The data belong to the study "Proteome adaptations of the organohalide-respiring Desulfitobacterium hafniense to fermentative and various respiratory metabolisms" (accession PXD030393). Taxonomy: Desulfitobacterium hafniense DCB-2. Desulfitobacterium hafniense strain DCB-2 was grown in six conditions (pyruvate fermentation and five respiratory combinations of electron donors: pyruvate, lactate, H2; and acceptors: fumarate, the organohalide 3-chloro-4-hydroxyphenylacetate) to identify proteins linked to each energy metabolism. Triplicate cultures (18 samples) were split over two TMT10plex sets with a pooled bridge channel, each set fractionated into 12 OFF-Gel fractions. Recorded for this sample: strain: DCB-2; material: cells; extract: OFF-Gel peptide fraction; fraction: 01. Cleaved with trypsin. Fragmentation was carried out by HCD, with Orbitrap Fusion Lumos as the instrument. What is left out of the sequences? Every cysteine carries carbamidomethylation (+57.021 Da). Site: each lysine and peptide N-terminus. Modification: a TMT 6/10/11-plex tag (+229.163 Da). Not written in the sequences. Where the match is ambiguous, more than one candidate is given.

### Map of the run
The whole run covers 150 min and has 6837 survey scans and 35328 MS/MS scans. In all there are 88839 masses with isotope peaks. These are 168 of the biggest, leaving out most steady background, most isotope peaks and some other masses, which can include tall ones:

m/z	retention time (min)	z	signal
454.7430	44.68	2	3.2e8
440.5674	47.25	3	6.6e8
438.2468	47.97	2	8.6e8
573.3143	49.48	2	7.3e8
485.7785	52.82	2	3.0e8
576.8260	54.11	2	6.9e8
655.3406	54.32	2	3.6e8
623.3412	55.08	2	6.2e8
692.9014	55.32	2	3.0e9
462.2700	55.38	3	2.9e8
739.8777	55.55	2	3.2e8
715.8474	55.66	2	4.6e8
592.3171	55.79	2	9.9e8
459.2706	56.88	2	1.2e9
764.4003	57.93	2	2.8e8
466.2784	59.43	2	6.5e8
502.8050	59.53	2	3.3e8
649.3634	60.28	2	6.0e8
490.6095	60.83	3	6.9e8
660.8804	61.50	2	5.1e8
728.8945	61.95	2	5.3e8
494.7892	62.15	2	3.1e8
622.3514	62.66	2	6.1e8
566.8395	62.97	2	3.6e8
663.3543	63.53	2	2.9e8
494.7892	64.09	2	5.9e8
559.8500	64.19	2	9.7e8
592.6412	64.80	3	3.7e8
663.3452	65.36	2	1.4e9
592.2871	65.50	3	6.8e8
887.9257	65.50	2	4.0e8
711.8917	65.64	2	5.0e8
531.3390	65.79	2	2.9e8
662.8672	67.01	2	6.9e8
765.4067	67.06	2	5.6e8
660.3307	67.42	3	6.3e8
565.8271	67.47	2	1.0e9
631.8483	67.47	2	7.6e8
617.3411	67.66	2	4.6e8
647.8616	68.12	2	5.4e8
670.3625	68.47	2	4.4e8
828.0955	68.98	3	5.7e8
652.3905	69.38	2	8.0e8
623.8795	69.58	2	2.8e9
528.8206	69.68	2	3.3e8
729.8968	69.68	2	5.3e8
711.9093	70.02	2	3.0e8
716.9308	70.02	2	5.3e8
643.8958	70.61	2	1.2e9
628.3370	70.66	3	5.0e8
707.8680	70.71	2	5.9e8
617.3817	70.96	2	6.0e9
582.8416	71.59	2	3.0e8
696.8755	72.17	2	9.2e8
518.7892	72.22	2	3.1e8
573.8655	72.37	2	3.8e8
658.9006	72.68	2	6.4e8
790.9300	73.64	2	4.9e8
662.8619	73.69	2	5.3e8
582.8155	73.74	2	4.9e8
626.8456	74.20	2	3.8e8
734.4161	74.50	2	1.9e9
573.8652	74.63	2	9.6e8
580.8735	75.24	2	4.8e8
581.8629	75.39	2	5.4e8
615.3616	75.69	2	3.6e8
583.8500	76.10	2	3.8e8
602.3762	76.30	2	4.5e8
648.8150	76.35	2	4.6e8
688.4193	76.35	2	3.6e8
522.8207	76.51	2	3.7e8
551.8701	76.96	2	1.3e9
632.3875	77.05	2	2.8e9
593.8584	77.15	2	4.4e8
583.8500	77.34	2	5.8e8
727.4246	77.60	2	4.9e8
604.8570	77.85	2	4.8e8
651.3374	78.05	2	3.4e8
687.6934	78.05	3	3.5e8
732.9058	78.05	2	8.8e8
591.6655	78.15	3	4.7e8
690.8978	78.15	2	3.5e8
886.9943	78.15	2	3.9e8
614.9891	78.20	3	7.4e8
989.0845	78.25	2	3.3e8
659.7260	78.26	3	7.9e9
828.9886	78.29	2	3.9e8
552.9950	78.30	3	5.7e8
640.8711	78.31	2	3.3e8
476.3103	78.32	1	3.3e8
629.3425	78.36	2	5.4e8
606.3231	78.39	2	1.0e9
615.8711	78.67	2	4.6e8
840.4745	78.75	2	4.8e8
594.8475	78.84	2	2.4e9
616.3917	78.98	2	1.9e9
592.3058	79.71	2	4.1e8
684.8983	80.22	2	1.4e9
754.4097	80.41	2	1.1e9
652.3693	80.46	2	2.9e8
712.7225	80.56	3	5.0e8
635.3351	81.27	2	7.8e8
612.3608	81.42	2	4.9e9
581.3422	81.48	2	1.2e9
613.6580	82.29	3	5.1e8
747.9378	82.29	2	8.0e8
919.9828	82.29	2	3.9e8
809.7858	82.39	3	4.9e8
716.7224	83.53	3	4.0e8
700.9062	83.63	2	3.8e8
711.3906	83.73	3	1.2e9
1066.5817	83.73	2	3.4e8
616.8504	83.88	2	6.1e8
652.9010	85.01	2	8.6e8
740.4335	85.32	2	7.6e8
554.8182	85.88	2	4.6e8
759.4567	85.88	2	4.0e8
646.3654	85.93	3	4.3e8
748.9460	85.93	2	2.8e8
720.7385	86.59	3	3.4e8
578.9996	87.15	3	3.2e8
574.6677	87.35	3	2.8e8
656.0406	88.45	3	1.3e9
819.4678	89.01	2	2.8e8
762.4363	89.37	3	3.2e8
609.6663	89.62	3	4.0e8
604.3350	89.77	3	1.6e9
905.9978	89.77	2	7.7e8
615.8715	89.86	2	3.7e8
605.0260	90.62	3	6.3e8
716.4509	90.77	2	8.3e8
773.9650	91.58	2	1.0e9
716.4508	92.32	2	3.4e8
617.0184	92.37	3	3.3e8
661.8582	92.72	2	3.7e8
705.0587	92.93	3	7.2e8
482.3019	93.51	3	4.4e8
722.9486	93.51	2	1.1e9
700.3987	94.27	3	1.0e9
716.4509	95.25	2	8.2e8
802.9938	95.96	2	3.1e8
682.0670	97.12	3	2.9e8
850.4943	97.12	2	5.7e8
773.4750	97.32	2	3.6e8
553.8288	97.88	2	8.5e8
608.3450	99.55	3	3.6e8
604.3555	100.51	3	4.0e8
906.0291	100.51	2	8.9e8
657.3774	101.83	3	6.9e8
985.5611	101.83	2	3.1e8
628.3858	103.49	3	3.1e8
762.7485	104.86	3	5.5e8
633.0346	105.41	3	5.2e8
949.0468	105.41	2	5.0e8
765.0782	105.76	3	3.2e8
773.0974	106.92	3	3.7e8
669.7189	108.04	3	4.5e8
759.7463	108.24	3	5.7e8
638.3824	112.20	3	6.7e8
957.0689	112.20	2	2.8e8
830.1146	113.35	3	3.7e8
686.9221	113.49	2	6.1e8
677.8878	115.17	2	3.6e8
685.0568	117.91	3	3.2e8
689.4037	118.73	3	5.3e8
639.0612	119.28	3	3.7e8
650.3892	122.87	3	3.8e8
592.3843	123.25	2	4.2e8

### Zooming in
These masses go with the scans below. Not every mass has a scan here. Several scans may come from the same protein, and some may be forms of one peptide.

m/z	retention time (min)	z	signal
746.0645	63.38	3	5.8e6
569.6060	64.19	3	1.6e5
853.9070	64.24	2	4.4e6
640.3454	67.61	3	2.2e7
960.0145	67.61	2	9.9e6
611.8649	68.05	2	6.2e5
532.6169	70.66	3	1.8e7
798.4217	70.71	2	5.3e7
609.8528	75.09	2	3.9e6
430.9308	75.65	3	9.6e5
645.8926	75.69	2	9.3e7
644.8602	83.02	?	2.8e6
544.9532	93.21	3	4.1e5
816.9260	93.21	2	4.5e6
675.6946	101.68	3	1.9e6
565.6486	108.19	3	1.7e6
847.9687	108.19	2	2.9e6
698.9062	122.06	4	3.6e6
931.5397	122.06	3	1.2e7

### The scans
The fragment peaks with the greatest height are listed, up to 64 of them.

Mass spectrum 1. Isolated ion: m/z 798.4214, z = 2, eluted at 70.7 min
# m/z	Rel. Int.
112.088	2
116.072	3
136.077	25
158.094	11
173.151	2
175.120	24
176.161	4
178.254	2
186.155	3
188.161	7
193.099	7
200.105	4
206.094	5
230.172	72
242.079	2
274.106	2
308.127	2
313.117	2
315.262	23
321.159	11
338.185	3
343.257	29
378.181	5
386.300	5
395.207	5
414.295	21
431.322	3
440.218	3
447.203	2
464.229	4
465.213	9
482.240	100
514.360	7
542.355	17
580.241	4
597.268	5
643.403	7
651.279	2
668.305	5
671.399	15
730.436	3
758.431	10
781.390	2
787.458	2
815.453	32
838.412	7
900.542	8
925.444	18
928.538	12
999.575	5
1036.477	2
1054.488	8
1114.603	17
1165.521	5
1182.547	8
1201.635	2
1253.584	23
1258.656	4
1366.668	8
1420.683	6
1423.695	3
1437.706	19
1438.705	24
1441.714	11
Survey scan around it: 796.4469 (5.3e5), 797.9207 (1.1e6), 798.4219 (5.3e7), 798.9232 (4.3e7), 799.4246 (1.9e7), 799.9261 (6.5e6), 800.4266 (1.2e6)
Ions assigned: y1 +R at 175.120, y2 +Y at 338.185, y3 +G at 395.207, y4 +S at 482.240, y5 +D at 597.268, y6 +A at 668.305, y7 +I at 781.390, y8 +G at 838.412, y9 +S at 925.444, y10 +E at 1054.488, y11 +Q at 1182.547, y12 +A at 1253.584, b1 +L at 343.257, b2 +A at 414.295, b3 +Q at 542.355, b4 +E at 671.399, b5 +S at 758.431, b6 +G at 815.453, b7 +I at 928.538, b8 +A at 999.575, b9 +D at 1114.603, b10 +S at 1201.635, b11 +G at 1258.656, y1-NH3 at 158.094, y2-NH3 at 321.159, y3-NH3 at 378.181, y4-H2O at 464.229, y4-NH3 at 465.213, y5-NH3 at 580.241, y6-NH3 at 651.279, y10-H2O at 1036.477, y11-NH3 at 1165.521, a1 at 315.262, a2 at 386.300, a3 at 514.360, a4 at 643.403, a5 at 730.436, a6 at 787.458, a7 at 900.542, int. AQ at 200.105, int. ESG at 274.106, int. SGY at 308.127, Imm-R-NH3 at 112.088, Imm-Y at 136.077, intact tag at 230.172
Proposed peptide: LAQESGIADSGYR (99%)
Source protein: Histidine triad (HIT) protein (Dhaf_4293, B8FUM8)

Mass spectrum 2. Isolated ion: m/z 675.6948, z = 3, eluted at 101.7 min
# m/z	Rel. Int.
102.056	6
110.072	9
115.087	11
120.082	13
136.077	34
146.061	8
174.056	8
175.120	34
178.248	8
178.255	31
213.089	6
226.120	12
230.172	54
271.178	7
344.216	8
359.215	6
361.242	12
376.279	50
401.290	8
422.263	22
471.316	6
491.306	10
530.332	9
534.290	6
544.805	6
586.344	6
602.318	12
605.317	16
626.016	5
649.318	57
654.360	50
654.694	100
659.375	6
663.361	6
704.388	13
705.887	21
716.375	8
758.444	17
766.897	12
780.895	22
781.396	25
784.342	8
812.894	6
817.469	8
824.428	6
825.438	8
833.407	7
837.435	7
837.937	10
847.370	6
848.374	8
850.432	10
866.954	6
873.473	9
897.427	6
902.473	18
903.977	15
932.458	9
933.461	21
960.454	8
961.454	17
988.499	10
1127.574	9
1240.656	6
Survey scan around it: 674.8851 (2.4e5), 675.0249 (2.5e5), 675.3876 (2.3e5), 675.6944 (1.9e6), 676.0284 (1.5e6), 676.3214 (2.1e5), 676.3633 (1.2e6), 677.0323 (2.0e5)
Ions assigned: y1 +R at 175.120, y3 +LI at 401.290, y4 +E at 530.332, y5 +E at 659.375, y6 +V at 758.444, y7 +D at 873.473, y8 +D at 988.499, b11^2 at 812.894, y2-NH3 at 271.178, y9-NH3 at 1127.574, y10-NH3 at 1240.656, b3-CH4SO at 605.317, b4-CH4SO at 704.388, b5-CH4SO at 817.469, precursor-CH4SO^3 at 654.360, Imm-E at 102.056, Imm-Y at 136.077, intact tag at 230.172, precursor-CH4SO^3 13C at 654.694
Proposed peptide: M[Oxidation]YEVIRDDVEELIR (99%)
Source protein: Site-specific DNA-methyltransferase (adenine-specific) (Dhaf_0179, B8FZG4)

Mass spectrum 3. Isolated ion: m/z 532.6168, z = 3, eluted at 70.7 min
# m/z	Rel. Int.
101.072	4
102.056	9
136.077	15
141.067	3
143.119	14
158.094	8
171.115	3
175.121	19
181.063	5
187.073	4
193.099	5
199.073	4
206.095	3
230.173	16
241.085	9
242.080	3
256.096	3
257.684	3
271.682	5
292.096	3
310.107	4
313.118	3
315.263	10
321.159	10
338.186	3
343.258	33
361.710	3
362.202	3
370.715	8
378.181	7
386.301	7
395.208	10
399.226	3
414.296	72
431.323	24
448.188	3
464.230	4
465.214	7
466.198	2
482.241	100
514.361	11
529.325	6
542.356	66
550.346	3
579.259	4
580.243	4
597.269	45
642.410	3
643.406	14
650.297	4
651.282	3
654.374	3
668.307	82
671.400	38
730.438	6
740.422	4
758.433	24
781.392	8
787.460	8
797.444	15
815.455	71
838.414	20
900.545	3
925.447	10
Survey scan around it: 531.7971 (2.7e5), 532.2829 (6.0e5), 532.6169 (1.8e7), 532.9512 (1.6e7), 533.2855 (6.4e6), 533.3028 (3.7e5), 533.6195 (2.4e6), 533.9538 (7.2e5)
The same neutral mass as scan 1, at another charge and at about the same time. Recurring here: scan 1's y2, y3, y4, y5, y6, y7, y8 and y9.
Ions assigned: y1 +R at 175.121, y2 +Y at 338.186, y3 +G at 395.208, y4 +S at 482.241, y5 +D at 597.269, y6 +A at 668.307, y7 +I at 781.392, y8 +G at 838.414, y9 +S at 925.447, b1 +L at 343.258, b2 +A at 414.296, b3 +Q at 542.356, b4 +E at 671.400, b5 +S at 758.433, b6 +G at 815.455, y1-NH3 at 158.094, y2-NH3 at 321.159, y3-NH3 at 378.181, y4-H2O at 464.230, y4-NH3 at 465.214, y5-H2O at 579.259, y5-NH3 at 580.243, y6-H2O at 650.297, y6-NH3 at 651.282, b4-NH3 at 654.374, b5-H2O at 740.422, b6-H2O at 797.444, a1 at 315.263, a2 at 386.301, a3 at 514.361, a4 at 643.406, a5 at 730.438, a6 at 787.460, int. GI-CO at 143.119, int. GI at 171.115, int. AD at 187.073, Imm-Q at 101.072, Imm-E at 102.056, Imm-Y at 136.077, intact tag at 230.173
Proposed peptide: LAQESGIADSGYR (99%)
Source protein: Histidine triad (HIT) protein (Dhaf_4293, B8FUM8)

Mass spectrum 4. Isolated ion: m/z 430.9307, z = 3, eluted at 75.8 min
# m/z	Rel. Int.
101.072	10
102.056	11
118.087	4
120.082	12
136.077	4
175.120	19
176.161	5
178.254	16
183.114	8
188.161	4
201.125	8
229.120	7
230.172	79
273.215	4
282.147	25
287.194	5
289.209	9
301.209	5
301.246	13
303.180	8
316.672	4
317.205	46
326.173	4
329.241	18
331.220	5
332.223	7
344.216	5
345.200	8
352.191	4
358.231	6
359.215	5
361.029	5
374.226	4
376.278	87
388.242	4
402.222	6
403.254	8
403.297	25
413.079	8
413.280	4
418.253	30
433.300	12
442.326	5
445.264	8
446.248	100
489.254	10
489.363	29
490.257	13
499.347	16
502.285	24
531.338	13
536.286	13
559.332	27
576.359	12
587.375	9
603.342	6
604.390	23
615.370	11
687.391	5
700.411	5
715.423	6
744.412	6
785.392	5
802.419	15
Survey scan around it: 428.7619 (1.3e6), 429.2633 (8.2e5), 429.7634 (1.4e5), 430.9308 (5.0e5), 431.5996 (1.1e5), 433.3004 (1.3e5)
Ions assigned: y1 +K at 376.278, y2 +L at 489.363, y3 +D at 604.390, b1 +S at 317.205, b2 +E at 446.248, b3 +L at 559.332, b4 +Q at 687.391, b5 +D at 802.419, y4-NH3 at 715.423, b5-NH3 at 785.392, a1 at 289.209, a2 at 418.253, a3 at 531.338, int. DL-CO at 201.125, int. DL at 229.120, Imm-Q at 101.072, Imm-E at 102.056, intact tag at 230.172
Proposed peptide: SELQDLK (98%)
Source protein: Cobalt transport protein CbiM (cbiM, B8FVB9)

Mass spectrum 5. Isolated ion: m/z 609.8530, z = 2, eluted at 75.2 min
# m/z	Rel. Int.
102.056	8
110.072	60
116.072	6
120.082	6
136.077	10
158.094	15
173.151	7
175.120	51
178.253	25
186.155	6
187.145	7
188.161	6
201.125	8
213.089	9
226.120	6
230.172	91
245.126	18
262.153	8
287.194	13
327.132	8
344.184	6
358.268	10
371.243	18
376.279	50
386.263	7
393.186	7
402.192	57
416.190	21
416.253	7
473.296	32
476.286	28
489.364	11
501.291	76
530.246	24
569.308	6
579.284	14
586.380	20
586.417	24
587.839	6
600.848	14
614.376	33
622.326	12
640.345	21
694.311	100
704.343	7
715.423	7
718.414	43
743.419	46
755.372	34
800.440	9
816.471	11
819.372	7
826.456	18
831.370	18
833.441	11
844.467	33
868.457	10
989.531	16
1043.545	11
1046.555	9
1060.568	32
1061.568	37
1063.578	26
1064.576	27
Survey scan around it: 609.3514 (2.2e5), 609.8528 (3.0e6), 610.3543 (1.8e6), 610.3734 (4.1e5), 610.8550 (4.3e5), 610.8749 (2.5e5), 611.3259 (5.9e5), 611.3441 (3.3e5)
Ions assigned: y1 +R at 175.120, y2 +S at 262.153, y4 +TI at 476.286, y6 +IE at 718.414, y7 +D at 833.441, b1 +G at 287.194, b2 +V at 386.263, b3 +D at 501.291, b4 +I at 614.376, b5 +E at 743.419, b6 +T at 844.467, y1-NH3 at 158.094, y2-NH3 at 245.126, b6-H2O at 826.456, a2 at 358.268, a3 at 473.296, a4 at 586.380, a5 at 715.423, a6 at 816.471, precursor-H2O^2 at 600.848, int. IET at 344.184, Imm-E at 102.056, intact tag at 230.172
Proposed peptide: GVDIETISR (99%)
Source protein: 4,4'-diaponeurosporenoate glycosyltransferase (Dhaf_3860, B8FS88)

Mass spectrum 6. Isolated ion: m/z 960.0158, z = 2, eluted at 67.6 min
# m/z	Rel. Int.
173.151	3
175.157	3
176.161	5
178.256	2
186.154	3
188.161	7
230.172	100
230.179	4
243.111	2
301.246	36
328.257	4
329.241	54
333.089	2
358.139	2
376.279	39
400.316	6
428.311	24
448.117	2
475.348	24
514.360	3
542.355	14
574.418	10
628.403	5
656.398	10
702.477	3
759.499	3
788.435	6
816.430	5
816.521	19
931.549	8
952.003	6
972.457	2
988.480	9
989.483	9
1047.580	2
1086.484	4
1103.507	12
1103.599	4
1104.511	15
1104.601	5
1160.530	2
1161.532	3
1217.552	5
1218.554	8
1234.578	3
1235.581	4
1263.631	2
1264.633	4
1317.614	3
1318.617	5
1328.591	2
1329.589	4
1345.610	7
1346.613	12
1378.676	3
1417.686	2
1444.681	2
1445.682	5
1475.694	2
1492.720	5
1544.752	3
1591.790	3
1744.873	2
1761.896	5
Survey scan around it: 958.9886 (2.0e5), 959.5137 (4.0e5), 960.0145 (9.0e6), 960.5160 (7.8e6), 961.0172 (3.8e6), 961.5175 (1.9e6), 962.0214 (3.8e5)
Ions assigned: y1 +K at 376.279, y2 +V at 475.348, y3 +V at 574.418, y4 +Q at 702.477, y5 +G at 759.499, y6 +G at 816.521, y7 +D at 931.549, y9 +GD at 1103.599, y10 +C at 1263.631, b1 +V at 329.241, b2 +V at 428.311, b3 +N at 542.355, b4 +N at 656.398, b5 +C at 816.430, b7 +GD at 988.480, b8 +D at 1103.507, b9 +G at 1160.530, b10 +G at 1217.552, b11 +Q at 1345.610, b12 +V at 1444.681, b8-NH3 at 1086.484, b11-NH3 at 1328.591, a1 at 301.246, a2 at 400.316, a3 at 514.360, a4 at 628.403, a5 at 788.435, a11 at 1317.614, int. GGQ at 243.111, int. CGD at 333.089, int. DGGQ at 358.139, int. CGDD at 448.117, intact tag at 230.172, b7 13C at 989.483, b8 13C at 1104.511, y9 13C at 1104.601, b9 13C at 1161.532, b10 13C at 1218.554
Proposed peptide: VVNNCGDDGGQVVK (99%)
Source protein: Histidine triad (HIT) protein (Dhaf_4293, B8FUM8)

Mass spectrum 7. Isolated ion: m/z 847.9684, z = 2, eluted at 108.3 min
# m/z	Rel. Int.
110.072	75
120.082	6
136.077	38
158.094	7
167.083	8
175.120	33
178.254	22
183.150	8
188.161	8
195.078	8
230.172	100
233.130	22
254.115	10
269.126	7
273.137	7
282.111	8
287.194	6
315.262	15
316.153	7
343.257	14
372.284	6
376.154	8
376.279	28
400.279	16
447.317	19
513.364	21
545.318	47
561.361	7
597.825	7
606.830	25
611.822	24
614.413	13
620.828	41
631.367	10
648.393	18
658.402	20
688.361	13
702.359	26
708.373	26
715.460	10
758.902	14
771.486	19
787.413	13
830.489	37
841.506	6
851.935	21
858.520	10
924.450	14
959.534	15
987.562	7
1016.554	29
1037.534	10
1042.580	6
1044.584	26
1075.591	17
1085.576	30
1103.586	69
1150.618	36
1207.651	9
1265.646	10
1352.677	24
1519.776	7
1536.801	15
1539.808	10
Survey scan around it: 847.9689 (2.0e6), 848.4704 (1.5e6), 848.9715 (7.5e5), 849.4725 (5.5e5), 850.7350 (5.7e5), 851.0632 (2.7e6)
Ions assigned: y1 +R at 175.120, y6 at 708.373, y8 +SE at 924.450, y9 +L at 1037.534, y10 +L at 1150.618, y11 +D at 1265.646, y12 +S at 1352.677, b1 +I at 343.257, b3 +SD at 545.318, b4 +L at 658.402, b5 +L at 771.486, b6 +S at 858.520, b7 +E at 987.562, b8 +G at 1044.584, b9 +Y at 1207.651, y1-NH3 at 158.094, a1 at 315.262, int. SDL at 316.153, Imm-Y at 136.077, intact tag at 230.172
Proposed peptide: ISDLLSEGYALER (99%)
Source protein: Gamma-glutamyltransferase (Dhaf_3867, B8FS95)

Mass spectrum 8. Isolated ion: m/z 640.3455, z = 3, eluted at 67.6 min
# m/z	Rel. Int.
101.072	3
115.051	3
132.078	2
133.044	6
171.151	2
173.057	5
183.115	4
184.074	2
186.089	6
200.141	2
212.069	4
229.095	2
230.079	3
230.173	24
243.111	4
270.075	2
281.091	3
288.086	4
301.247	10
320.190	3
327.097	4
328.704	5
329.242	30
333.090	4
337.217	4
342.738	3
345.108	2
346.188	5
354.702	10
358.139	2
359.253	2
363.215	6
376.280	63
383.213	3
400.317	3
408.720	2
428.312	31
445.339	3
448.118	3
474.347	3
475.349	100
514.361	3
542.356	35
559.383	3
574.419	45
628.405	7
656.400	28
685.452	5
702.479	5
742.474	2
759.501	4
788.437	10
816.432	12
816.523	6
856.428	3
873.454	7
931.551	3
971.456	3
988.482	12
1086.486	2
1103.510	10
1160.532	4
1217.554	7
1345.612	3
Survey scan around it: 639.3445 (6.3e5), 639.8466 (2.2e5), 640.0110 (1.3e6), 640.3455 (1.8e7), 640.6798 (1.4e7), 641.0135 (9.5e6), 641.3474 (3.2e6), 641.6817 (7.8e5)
The same neutral mass as scan 6, in a different charge state and at about the same time. The peaks in common include scan 6's b11, y1, y2, y3, y4, y5, y6 and y7.
Ions assigned: y1 +K at 376.280, y2 +V at 475.349, y3 +V at 574.419, y4 +Q at 702.479, y5 +G at 759.501, y6 +G at 816.523, y7 +D at 931.551, b1 +V at 329.242, b2 +V at 428.312, b3 +N at 542.356, b4 +N at 656.400, b5 +C at 816.432, b6 +G at 873.454, b7 +D at 988.482, b8 +D at 1103.510, b9 +G at 1160.532, b10 +G at 1217.554, b11 +Q at 1345.612, y1-NH3 at 359.253, y4-NH3 at 685.452, y5-NH3 at 742.474, b6-NH3 at 856.428, b7-NH3 at 971.456, b8-NH3 at 1086.486, a1 at 301.247, a2 at 400.317, a3 at 514.361, a4 at 628.405, a5 at 788.437, int. GG at 115.051, int. GD at 173.057, int. GQ at 186.089, int. NN at 229.095, int. DGG at 230.079, int. GGQ at 243.111, int. GDD at 288.086, int. CGD at 333.090, int. GDDG at 345.108, int. DGGQ at 358.139, int. CGDD at 448.118, Imm-Q at 101.072, Imm-C(cam) at 133.044, intact tag at 230.173
Proposed peptide: VVNNCGDDGGQVVK (99%)
Source protein: Histidine triad (HIT) protein (Dhaf_4293, B8FUM8)

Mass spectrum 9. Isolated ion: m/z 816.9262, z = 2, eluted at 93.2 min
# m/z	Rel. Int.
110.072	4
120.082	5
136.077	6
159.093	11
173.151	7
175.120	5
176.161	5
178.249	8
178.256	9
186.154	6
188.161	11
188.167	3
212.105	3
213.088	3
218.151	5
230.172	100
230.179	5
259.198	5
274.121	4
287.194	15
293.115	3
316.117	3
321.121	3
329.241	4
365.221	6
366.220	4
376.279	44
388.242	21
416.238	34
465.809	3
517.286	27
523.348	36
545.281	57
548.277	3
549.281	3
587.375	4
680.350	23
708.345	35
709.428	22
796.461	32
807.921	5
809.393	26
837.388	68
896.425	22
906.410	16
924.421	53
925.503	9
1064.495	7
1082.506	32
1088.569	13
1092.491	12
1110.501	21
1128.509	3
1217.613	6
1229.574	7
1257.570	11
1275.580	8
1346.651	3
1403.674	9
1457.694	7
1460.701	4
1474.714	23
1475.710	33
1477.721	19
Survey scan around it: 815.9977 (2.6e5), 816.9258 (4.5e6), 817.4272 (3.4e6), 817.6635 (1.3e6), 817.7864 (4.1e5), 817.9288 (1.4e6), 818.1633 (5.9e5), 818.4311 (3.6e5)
Ions assigned: y1 +K at 376.279, y2 +F at 523.348, y3 +W at 709.428, y4 +S at 796.461, y5 +E at 925.503, y6 +Y at 1088.569, y7 +E at 1217.613, y8 +E at 1346.651, b1 +G at 287.194, b2 +E at 416.238, b3 +E at 545.281, b4 +Y at 708.345, b5 +E at 837.388, b6 +S at 924.421, b7 +W at 1110.501, b8 +F at 1257.570, b6-H2O at 906.410, b7-H2O at 1092.491, a1 at 259.198, a2 at 388.242, a3 at 517.286, a4 at 680.350, a5 at 809.393, a6 at 896.425, a7 at 1082.506, a8 at 1229.574, precursor-H2O^2 at 807.921, int. SW at 274.121, int. EY at 293.115, Imm-F at 120.082, Imm-Y at 136.077, Imm-W at 159.093, intact tag at 230.172
Proposed peptide: GEEYESWFK (99%)
Source protein: Gamma-glutamyltransferase (Dhaf_3867, B8FS95)

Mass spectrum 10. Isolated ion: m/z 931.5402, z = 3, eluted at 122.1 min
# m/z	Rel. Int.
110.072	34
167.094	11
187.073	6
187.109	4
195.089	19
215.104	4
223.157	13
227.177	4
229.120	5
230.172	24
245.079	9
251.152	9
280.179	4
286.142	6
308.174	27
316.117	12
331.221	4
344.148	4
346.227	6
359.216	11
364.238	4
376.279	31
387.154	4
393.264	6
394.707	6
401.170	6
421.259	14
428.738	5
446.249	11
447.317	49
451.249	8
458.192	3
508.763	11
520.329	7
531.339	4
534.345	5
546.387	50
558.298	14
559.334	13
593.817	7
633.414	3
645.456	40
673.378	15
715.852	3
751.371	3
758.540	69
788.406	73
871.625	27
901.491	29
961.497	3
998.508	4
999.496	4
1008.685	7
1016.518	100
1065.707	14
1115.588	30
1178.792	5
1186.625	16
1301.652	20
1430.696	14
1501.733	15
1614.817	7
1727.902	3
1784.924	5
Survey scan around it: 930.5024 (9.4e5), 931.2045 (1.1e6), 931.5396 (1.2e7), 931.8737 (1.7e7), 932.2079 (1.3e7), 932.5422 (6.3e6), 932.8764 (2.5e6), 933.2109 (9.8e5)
Ions assigned: y1 +K at 376.279, y2 +A at 447.317, y3 +V at 546.387, y4 +V at 645.456, y5 +L at 758.540, y6 +I at 871.625, y7 +H at 1008.685, y8 +G at 1065.707, y9 +L at 1178.792, b1 +E at 359.216, b2 +S at 446.249, b3 +L at 559.334, b4 +N at 673.378, b5 +D at 788.406, b6 +I at 901.491, b7 +D at 1016.518, b8 +V at 1115.588, b9 +A at 1186.625, b10 +D at 1301.652, b11 +E at 1430.696, b12 +A at 1501.733, b13 +L at 1614.817, b14 +L at 1727.902, b15 +G at 1784.924, b16^2 +H at 961.497, b7-H2O at 998.508, b7-NH3 at 999.496, a1 at 331.221, a3 at 531.339, int. GH-CO at 167.094, int. AD at 187.073, int. DV-CO at 187.109, int. GH at 195.089, int. DV at 215.104, int. HI-CO at 223.157, int. LL at 227.177, int. DI at 229.120, int. DE at 245.079, int. HI at 251.152, int. DVA at 286.142, int. LGH at 308.174, int. ADE at 316.117, int. DID at 344.148, int. HIL at 364.238, int. ADEA at 387.154, int. DVAD at 401.170, int. LLGH at 421.259, int. NDID at 458.192, Imm-H at 110.072, intact tag at 230.172
Proposed peptide: ESLNDIDVADEALLGHILVVAK (99%)
Source protein: Histidine triad (HIT) protein (Dhaf_4293, B8FUM8)

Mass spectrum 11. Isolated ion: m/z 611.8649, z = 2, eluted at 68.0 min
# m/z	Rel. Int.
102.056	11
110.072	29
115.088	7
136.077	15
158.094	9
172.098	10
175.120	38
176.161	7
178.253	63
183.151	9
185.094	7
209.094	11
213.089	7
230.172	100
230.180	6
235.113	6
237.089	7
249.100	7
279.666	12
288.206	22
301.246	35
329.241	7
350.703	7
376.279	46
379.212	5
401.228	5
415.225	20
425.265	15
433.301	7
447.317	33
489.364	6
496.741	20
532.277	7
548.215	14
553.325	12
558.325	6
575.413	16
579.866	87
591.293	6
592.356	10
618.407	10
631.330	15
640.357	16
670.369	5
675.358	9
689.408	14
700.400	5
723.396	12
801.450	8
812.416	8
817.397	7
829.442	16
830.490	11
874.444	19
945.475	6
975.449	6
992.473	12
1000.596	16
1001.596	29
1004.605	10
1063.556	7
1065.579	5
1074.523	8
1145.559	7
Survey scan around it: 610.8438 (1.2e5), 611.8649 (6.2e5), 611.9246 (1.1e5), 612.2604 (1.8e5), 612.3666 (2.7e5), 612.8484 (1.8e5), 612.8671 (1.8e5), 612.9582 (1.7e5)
Ions assigned: none
Proposed peptide: unidentified

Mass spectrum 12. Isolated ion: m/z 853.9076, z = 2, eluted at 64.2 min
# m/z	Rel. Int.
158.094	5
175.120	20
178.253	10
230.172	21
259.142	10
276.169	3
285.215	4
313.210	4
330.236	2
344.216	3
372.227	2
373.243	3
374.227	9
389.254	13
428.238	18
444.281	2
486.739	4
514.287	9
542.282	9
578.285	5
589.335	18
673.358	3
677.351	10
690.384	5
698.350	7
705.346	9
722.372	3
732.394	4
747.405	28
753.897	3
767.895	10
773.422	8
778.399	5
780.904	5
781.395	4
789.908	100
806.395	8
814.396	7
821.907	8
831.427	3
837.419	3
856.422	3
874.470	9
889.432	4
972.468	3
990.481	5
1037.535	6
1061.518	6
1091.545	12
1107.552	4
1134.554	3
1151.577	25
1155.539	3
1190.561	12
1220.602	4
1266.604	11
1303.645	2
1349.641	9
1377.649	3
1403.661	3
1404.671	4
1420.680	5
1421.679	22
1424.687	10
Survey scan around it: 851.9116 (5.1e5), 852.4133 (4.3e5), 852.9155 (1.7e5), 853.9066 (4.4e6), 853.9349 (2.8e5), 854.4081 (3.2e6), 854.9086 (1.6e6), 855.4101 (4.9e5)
Ions assigned: y1 +R at 175.120, y2 +T at 276.169, y3 +L at 389.254, y5 +AE at 589.335, y6 +T at 690.384, y7 +M[Oxidation] at 837.419, y1-NH3 at 158.094, y2-NH3 at 259.142, y3-NH3 at 372.227, y6-NH3 at 673.358, y7-CH4SO at 773.422, y8-CH4SO at 874.470, y9-CH4SO at 1037.535, y10-CH4SO at 1151.577, y11-CH4SO at 1266.604, b2-CH4SO at 428.238, b3-CH4SO at 542.282, b4-CH4SO at 705.346, b5-CH4SO at 806.395, a3 at 578.285, precursor-CH4SO^2 at 821.907, intact tag at 230.172
Proposed peptide: M[Oxidation]DNYTM[Oxidation]TAELTR (99%)
Source protein: Binding-protein-dependent transport systems inner membrane component (Dhaf_1273, B8G212)

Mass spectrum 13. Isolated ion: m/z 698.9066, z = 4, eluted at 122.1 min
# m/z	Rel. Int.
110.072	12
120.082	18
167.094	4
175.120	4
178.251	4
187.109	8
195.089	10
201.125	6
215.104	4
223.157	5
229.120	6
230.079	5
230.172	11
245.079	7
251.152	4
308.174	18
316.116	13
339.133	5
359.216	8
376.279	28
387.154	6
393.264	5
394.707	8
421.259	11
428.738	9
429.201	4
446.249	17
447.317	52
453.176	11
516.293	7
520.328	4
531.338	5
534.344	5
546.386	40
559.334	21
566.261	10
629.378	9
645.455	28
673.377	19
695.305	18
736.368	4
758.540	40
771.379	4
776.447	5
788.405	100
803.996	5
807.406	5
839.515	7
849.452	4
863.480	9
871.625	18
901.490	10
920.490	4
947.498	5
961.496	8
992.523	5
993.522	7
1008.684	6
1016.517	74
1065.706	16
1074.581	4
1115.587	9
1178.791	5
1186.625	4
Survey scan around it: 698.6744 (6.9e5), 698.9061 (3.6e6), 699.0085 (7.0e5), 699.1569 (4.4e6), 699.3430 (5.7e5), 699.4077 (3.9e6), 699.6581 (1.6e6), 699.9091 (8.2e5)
The same neutral mass as scan 10, at another charge and at about the same time. Recurring here: scan 10's y2, y3, y4, y5, y6, y7, y8 and y9.
Ions assigned: y1 +K at 376.279, y2 +A at 447.317, y3 +V at 546.386, y4 +V at 645.455, y5 +L at 758.540, y6 +I at 871.625, y7 +H at 1008.684, y8 +G at 1065.706, y9 +L at 1178.791, y13^2 at 803.996, y14^2 +A at 839.515, b1 +E at 359.216, b2 +S at 446.249, b3 +L at 559.334, b4 +N at 673.377, b5 +D at 788.405, b6 +I at 901.490, b7 +D at 1016.517, b8 +V at 1115.587, b9 +A at 1186.625, b16^2 at 961.496, b18^2 +IL at 1074.581, b5-NH3 at 771.379, a3 at 531.338, int. GH-CO at 167.094, int. DV-CO at 187.109, int. GH at 195.089, int. SL at 201.125, int. DV at 215.104, int. HI-CO at 223.157, int. DI at 229.120, int. ND at 230.079, int. DE at 245.079, int. HI at 251.152, int. LGH at 308.174, int. ADE at 316.116, int. ADEA at 387.154, int. LLGH at 421.259, int. DEAL at 429.201, Imm-H at 110.072, intact tag at 230.172
Proposed peptide: ESLNDIDVADEALLGHILVVAK (99%)
Source protein: Histidine triad (HIT) protein (Dhaf_4293, B8FUM8)

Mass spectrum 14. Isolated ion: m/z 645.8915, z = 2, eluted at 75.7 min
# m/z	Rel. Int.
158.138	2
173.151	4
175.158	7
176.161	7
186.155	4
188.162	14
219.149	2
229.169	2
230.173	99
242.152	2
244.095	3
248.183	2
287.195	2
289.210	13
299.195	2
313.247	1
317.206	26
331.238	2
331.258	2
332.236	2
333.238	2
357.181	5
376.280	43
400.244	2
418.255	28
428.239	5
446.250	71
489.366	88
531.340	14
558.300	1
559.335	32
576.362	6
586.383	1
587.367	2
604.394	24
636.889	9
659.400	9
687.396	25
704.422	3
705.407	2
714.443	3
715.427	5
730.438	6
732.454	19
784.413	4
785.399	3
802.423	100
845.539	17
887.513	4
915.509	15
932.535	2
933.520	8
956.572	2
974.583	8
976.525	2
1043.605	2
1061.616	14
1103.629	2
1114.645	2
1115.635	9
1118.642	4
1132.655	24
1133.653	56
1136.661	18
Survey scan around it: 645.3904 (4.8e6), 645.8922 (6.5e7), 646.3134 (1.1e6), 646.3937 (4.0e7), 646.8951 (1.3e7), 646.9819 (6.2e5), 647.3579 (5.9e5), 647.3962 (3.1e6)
The same neutral mass as scan 4, at another charge and at about the same time. Shared peaks include that scan's b1, b2, b3, b4, b5, y1, y2 and y3.
Ions assigned: y1 +K at 376.280, y2 +L at 489.366, y3 +D at 604.394, y4 +Q at 732.454, y5 +L at 845.539, y6 +E at 974.583, b1 +S at 317.206, b2 +E at 446.250, b3 +L at 559.335, b4 +Q at 687.396, b5 +D at 802.423, b6 +L at 915.509, y3-H2O at 586.383, y3-NH3 at 587.367, y4-H2O at 714.443, y4-NH3 at 715.427, y6-H2O at 956.572, b2-H2O at 428.239, b5-H2O at 784.413, b5-NH3 at 785.399, a1 at 289.210, a2 at 418.255, a3 at 531.340, a4 at 659.400, a6 at 887.513, precursor-H2O^2 at 636.889, int. LQ at 242.152, int. QD at 244.095, int. LQD at 357.181, intact tag at 230.173
Proposed peptide: SELQDLK (99%)
Source protein: Cobalt transport protein CbiM (cbiM, B8FVB9)

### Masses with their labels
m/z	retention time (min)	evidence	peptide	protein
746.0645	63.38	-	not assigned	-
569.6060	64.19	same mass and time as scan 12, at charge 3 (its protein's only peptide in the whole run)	M[Oxidation]DNYTM[Oxidation]TAELTR	Binding-protein-dependent transport systems inner membrane component (B8G212) (rests on one peptide)
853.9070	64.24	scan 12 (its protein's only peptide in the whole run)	M[Oxidation]DNYTM[Oxidation]TAELTR	Binding-protein-dependent transport systems inner membrane component (B8G212) (rests on one peptide)
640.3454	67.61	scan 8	VVNNCGDDGGQVVK	Histidine triad (HIT) protein (B8FUM8)
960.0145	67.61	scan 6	VVNNCGDDGGQVVK	Histidine triad (HIT) protein (B8FUM8)
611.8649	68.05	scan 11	not assigned	-
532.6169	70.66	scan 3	LAQESGIADSGYR	Histidine triad (HIT) protein (B8FUM8)
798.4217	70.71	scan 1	LAQESGIADSGYR	Histidine triad (HIT) protein (B8FUM8)
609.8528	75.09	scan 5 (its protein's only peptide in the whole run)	GVDIETISR	4,4'-diaponeurosporenoate glycosyltransferase (B8FS88) (rests on one peptide)
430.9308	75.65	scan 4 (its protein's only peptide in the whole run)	SELQDLK	cbiM (rests on one peptide)
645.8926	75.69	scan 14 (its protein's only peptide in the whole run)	SELQDLK	cbiM (rests on one peptide)
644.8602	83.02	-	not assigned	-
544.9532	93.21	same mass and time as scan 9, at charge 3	GEEYESWFK	Gamma-glutamyltransferase (B8FS95)
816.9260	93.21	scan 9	GEEYESWFK	Gamma-glutamyltransferase (B8FS95)
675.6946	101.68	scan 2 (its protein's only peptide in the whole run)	M[Oxidation]YEVIRDDVEELIR	Site-specific DNA-methyltransferase (adenine-specific) (B8FZG4) (rests on one peptide)
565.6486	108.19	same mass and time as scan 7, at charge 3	ISDLLSEGYALER	Gamma-glutamyltransferase (B8FS95)
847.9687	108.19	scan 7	ISDLLSEGYALER	Gamma-glutamyltransferase (B8FS95)
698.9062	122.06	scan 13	ESLNDIDVADEALLGHILVVAK	Histidine triad (HIT) protein (B8FUM8)
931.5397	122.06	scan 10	ESLNDIDVADEALLGHILVVAK	Histidine triad (HIT) protein (B8FUM8)

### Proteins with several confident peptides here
- Scans 1, 3, 6, 8, 10 and 13: 3 peptides of Histidine triad (HIT) protein (Dhaf_4293, B8FUM8). These scans cover residues 48-69 and 71-97 of its 114 residues.
- Scans 7 and 9: 2 peptides of Gamma-glutamyltransferase (Dhaf_3867, B8FS95). These scans cover residues 173-181 and 322-334 of its 535 residues.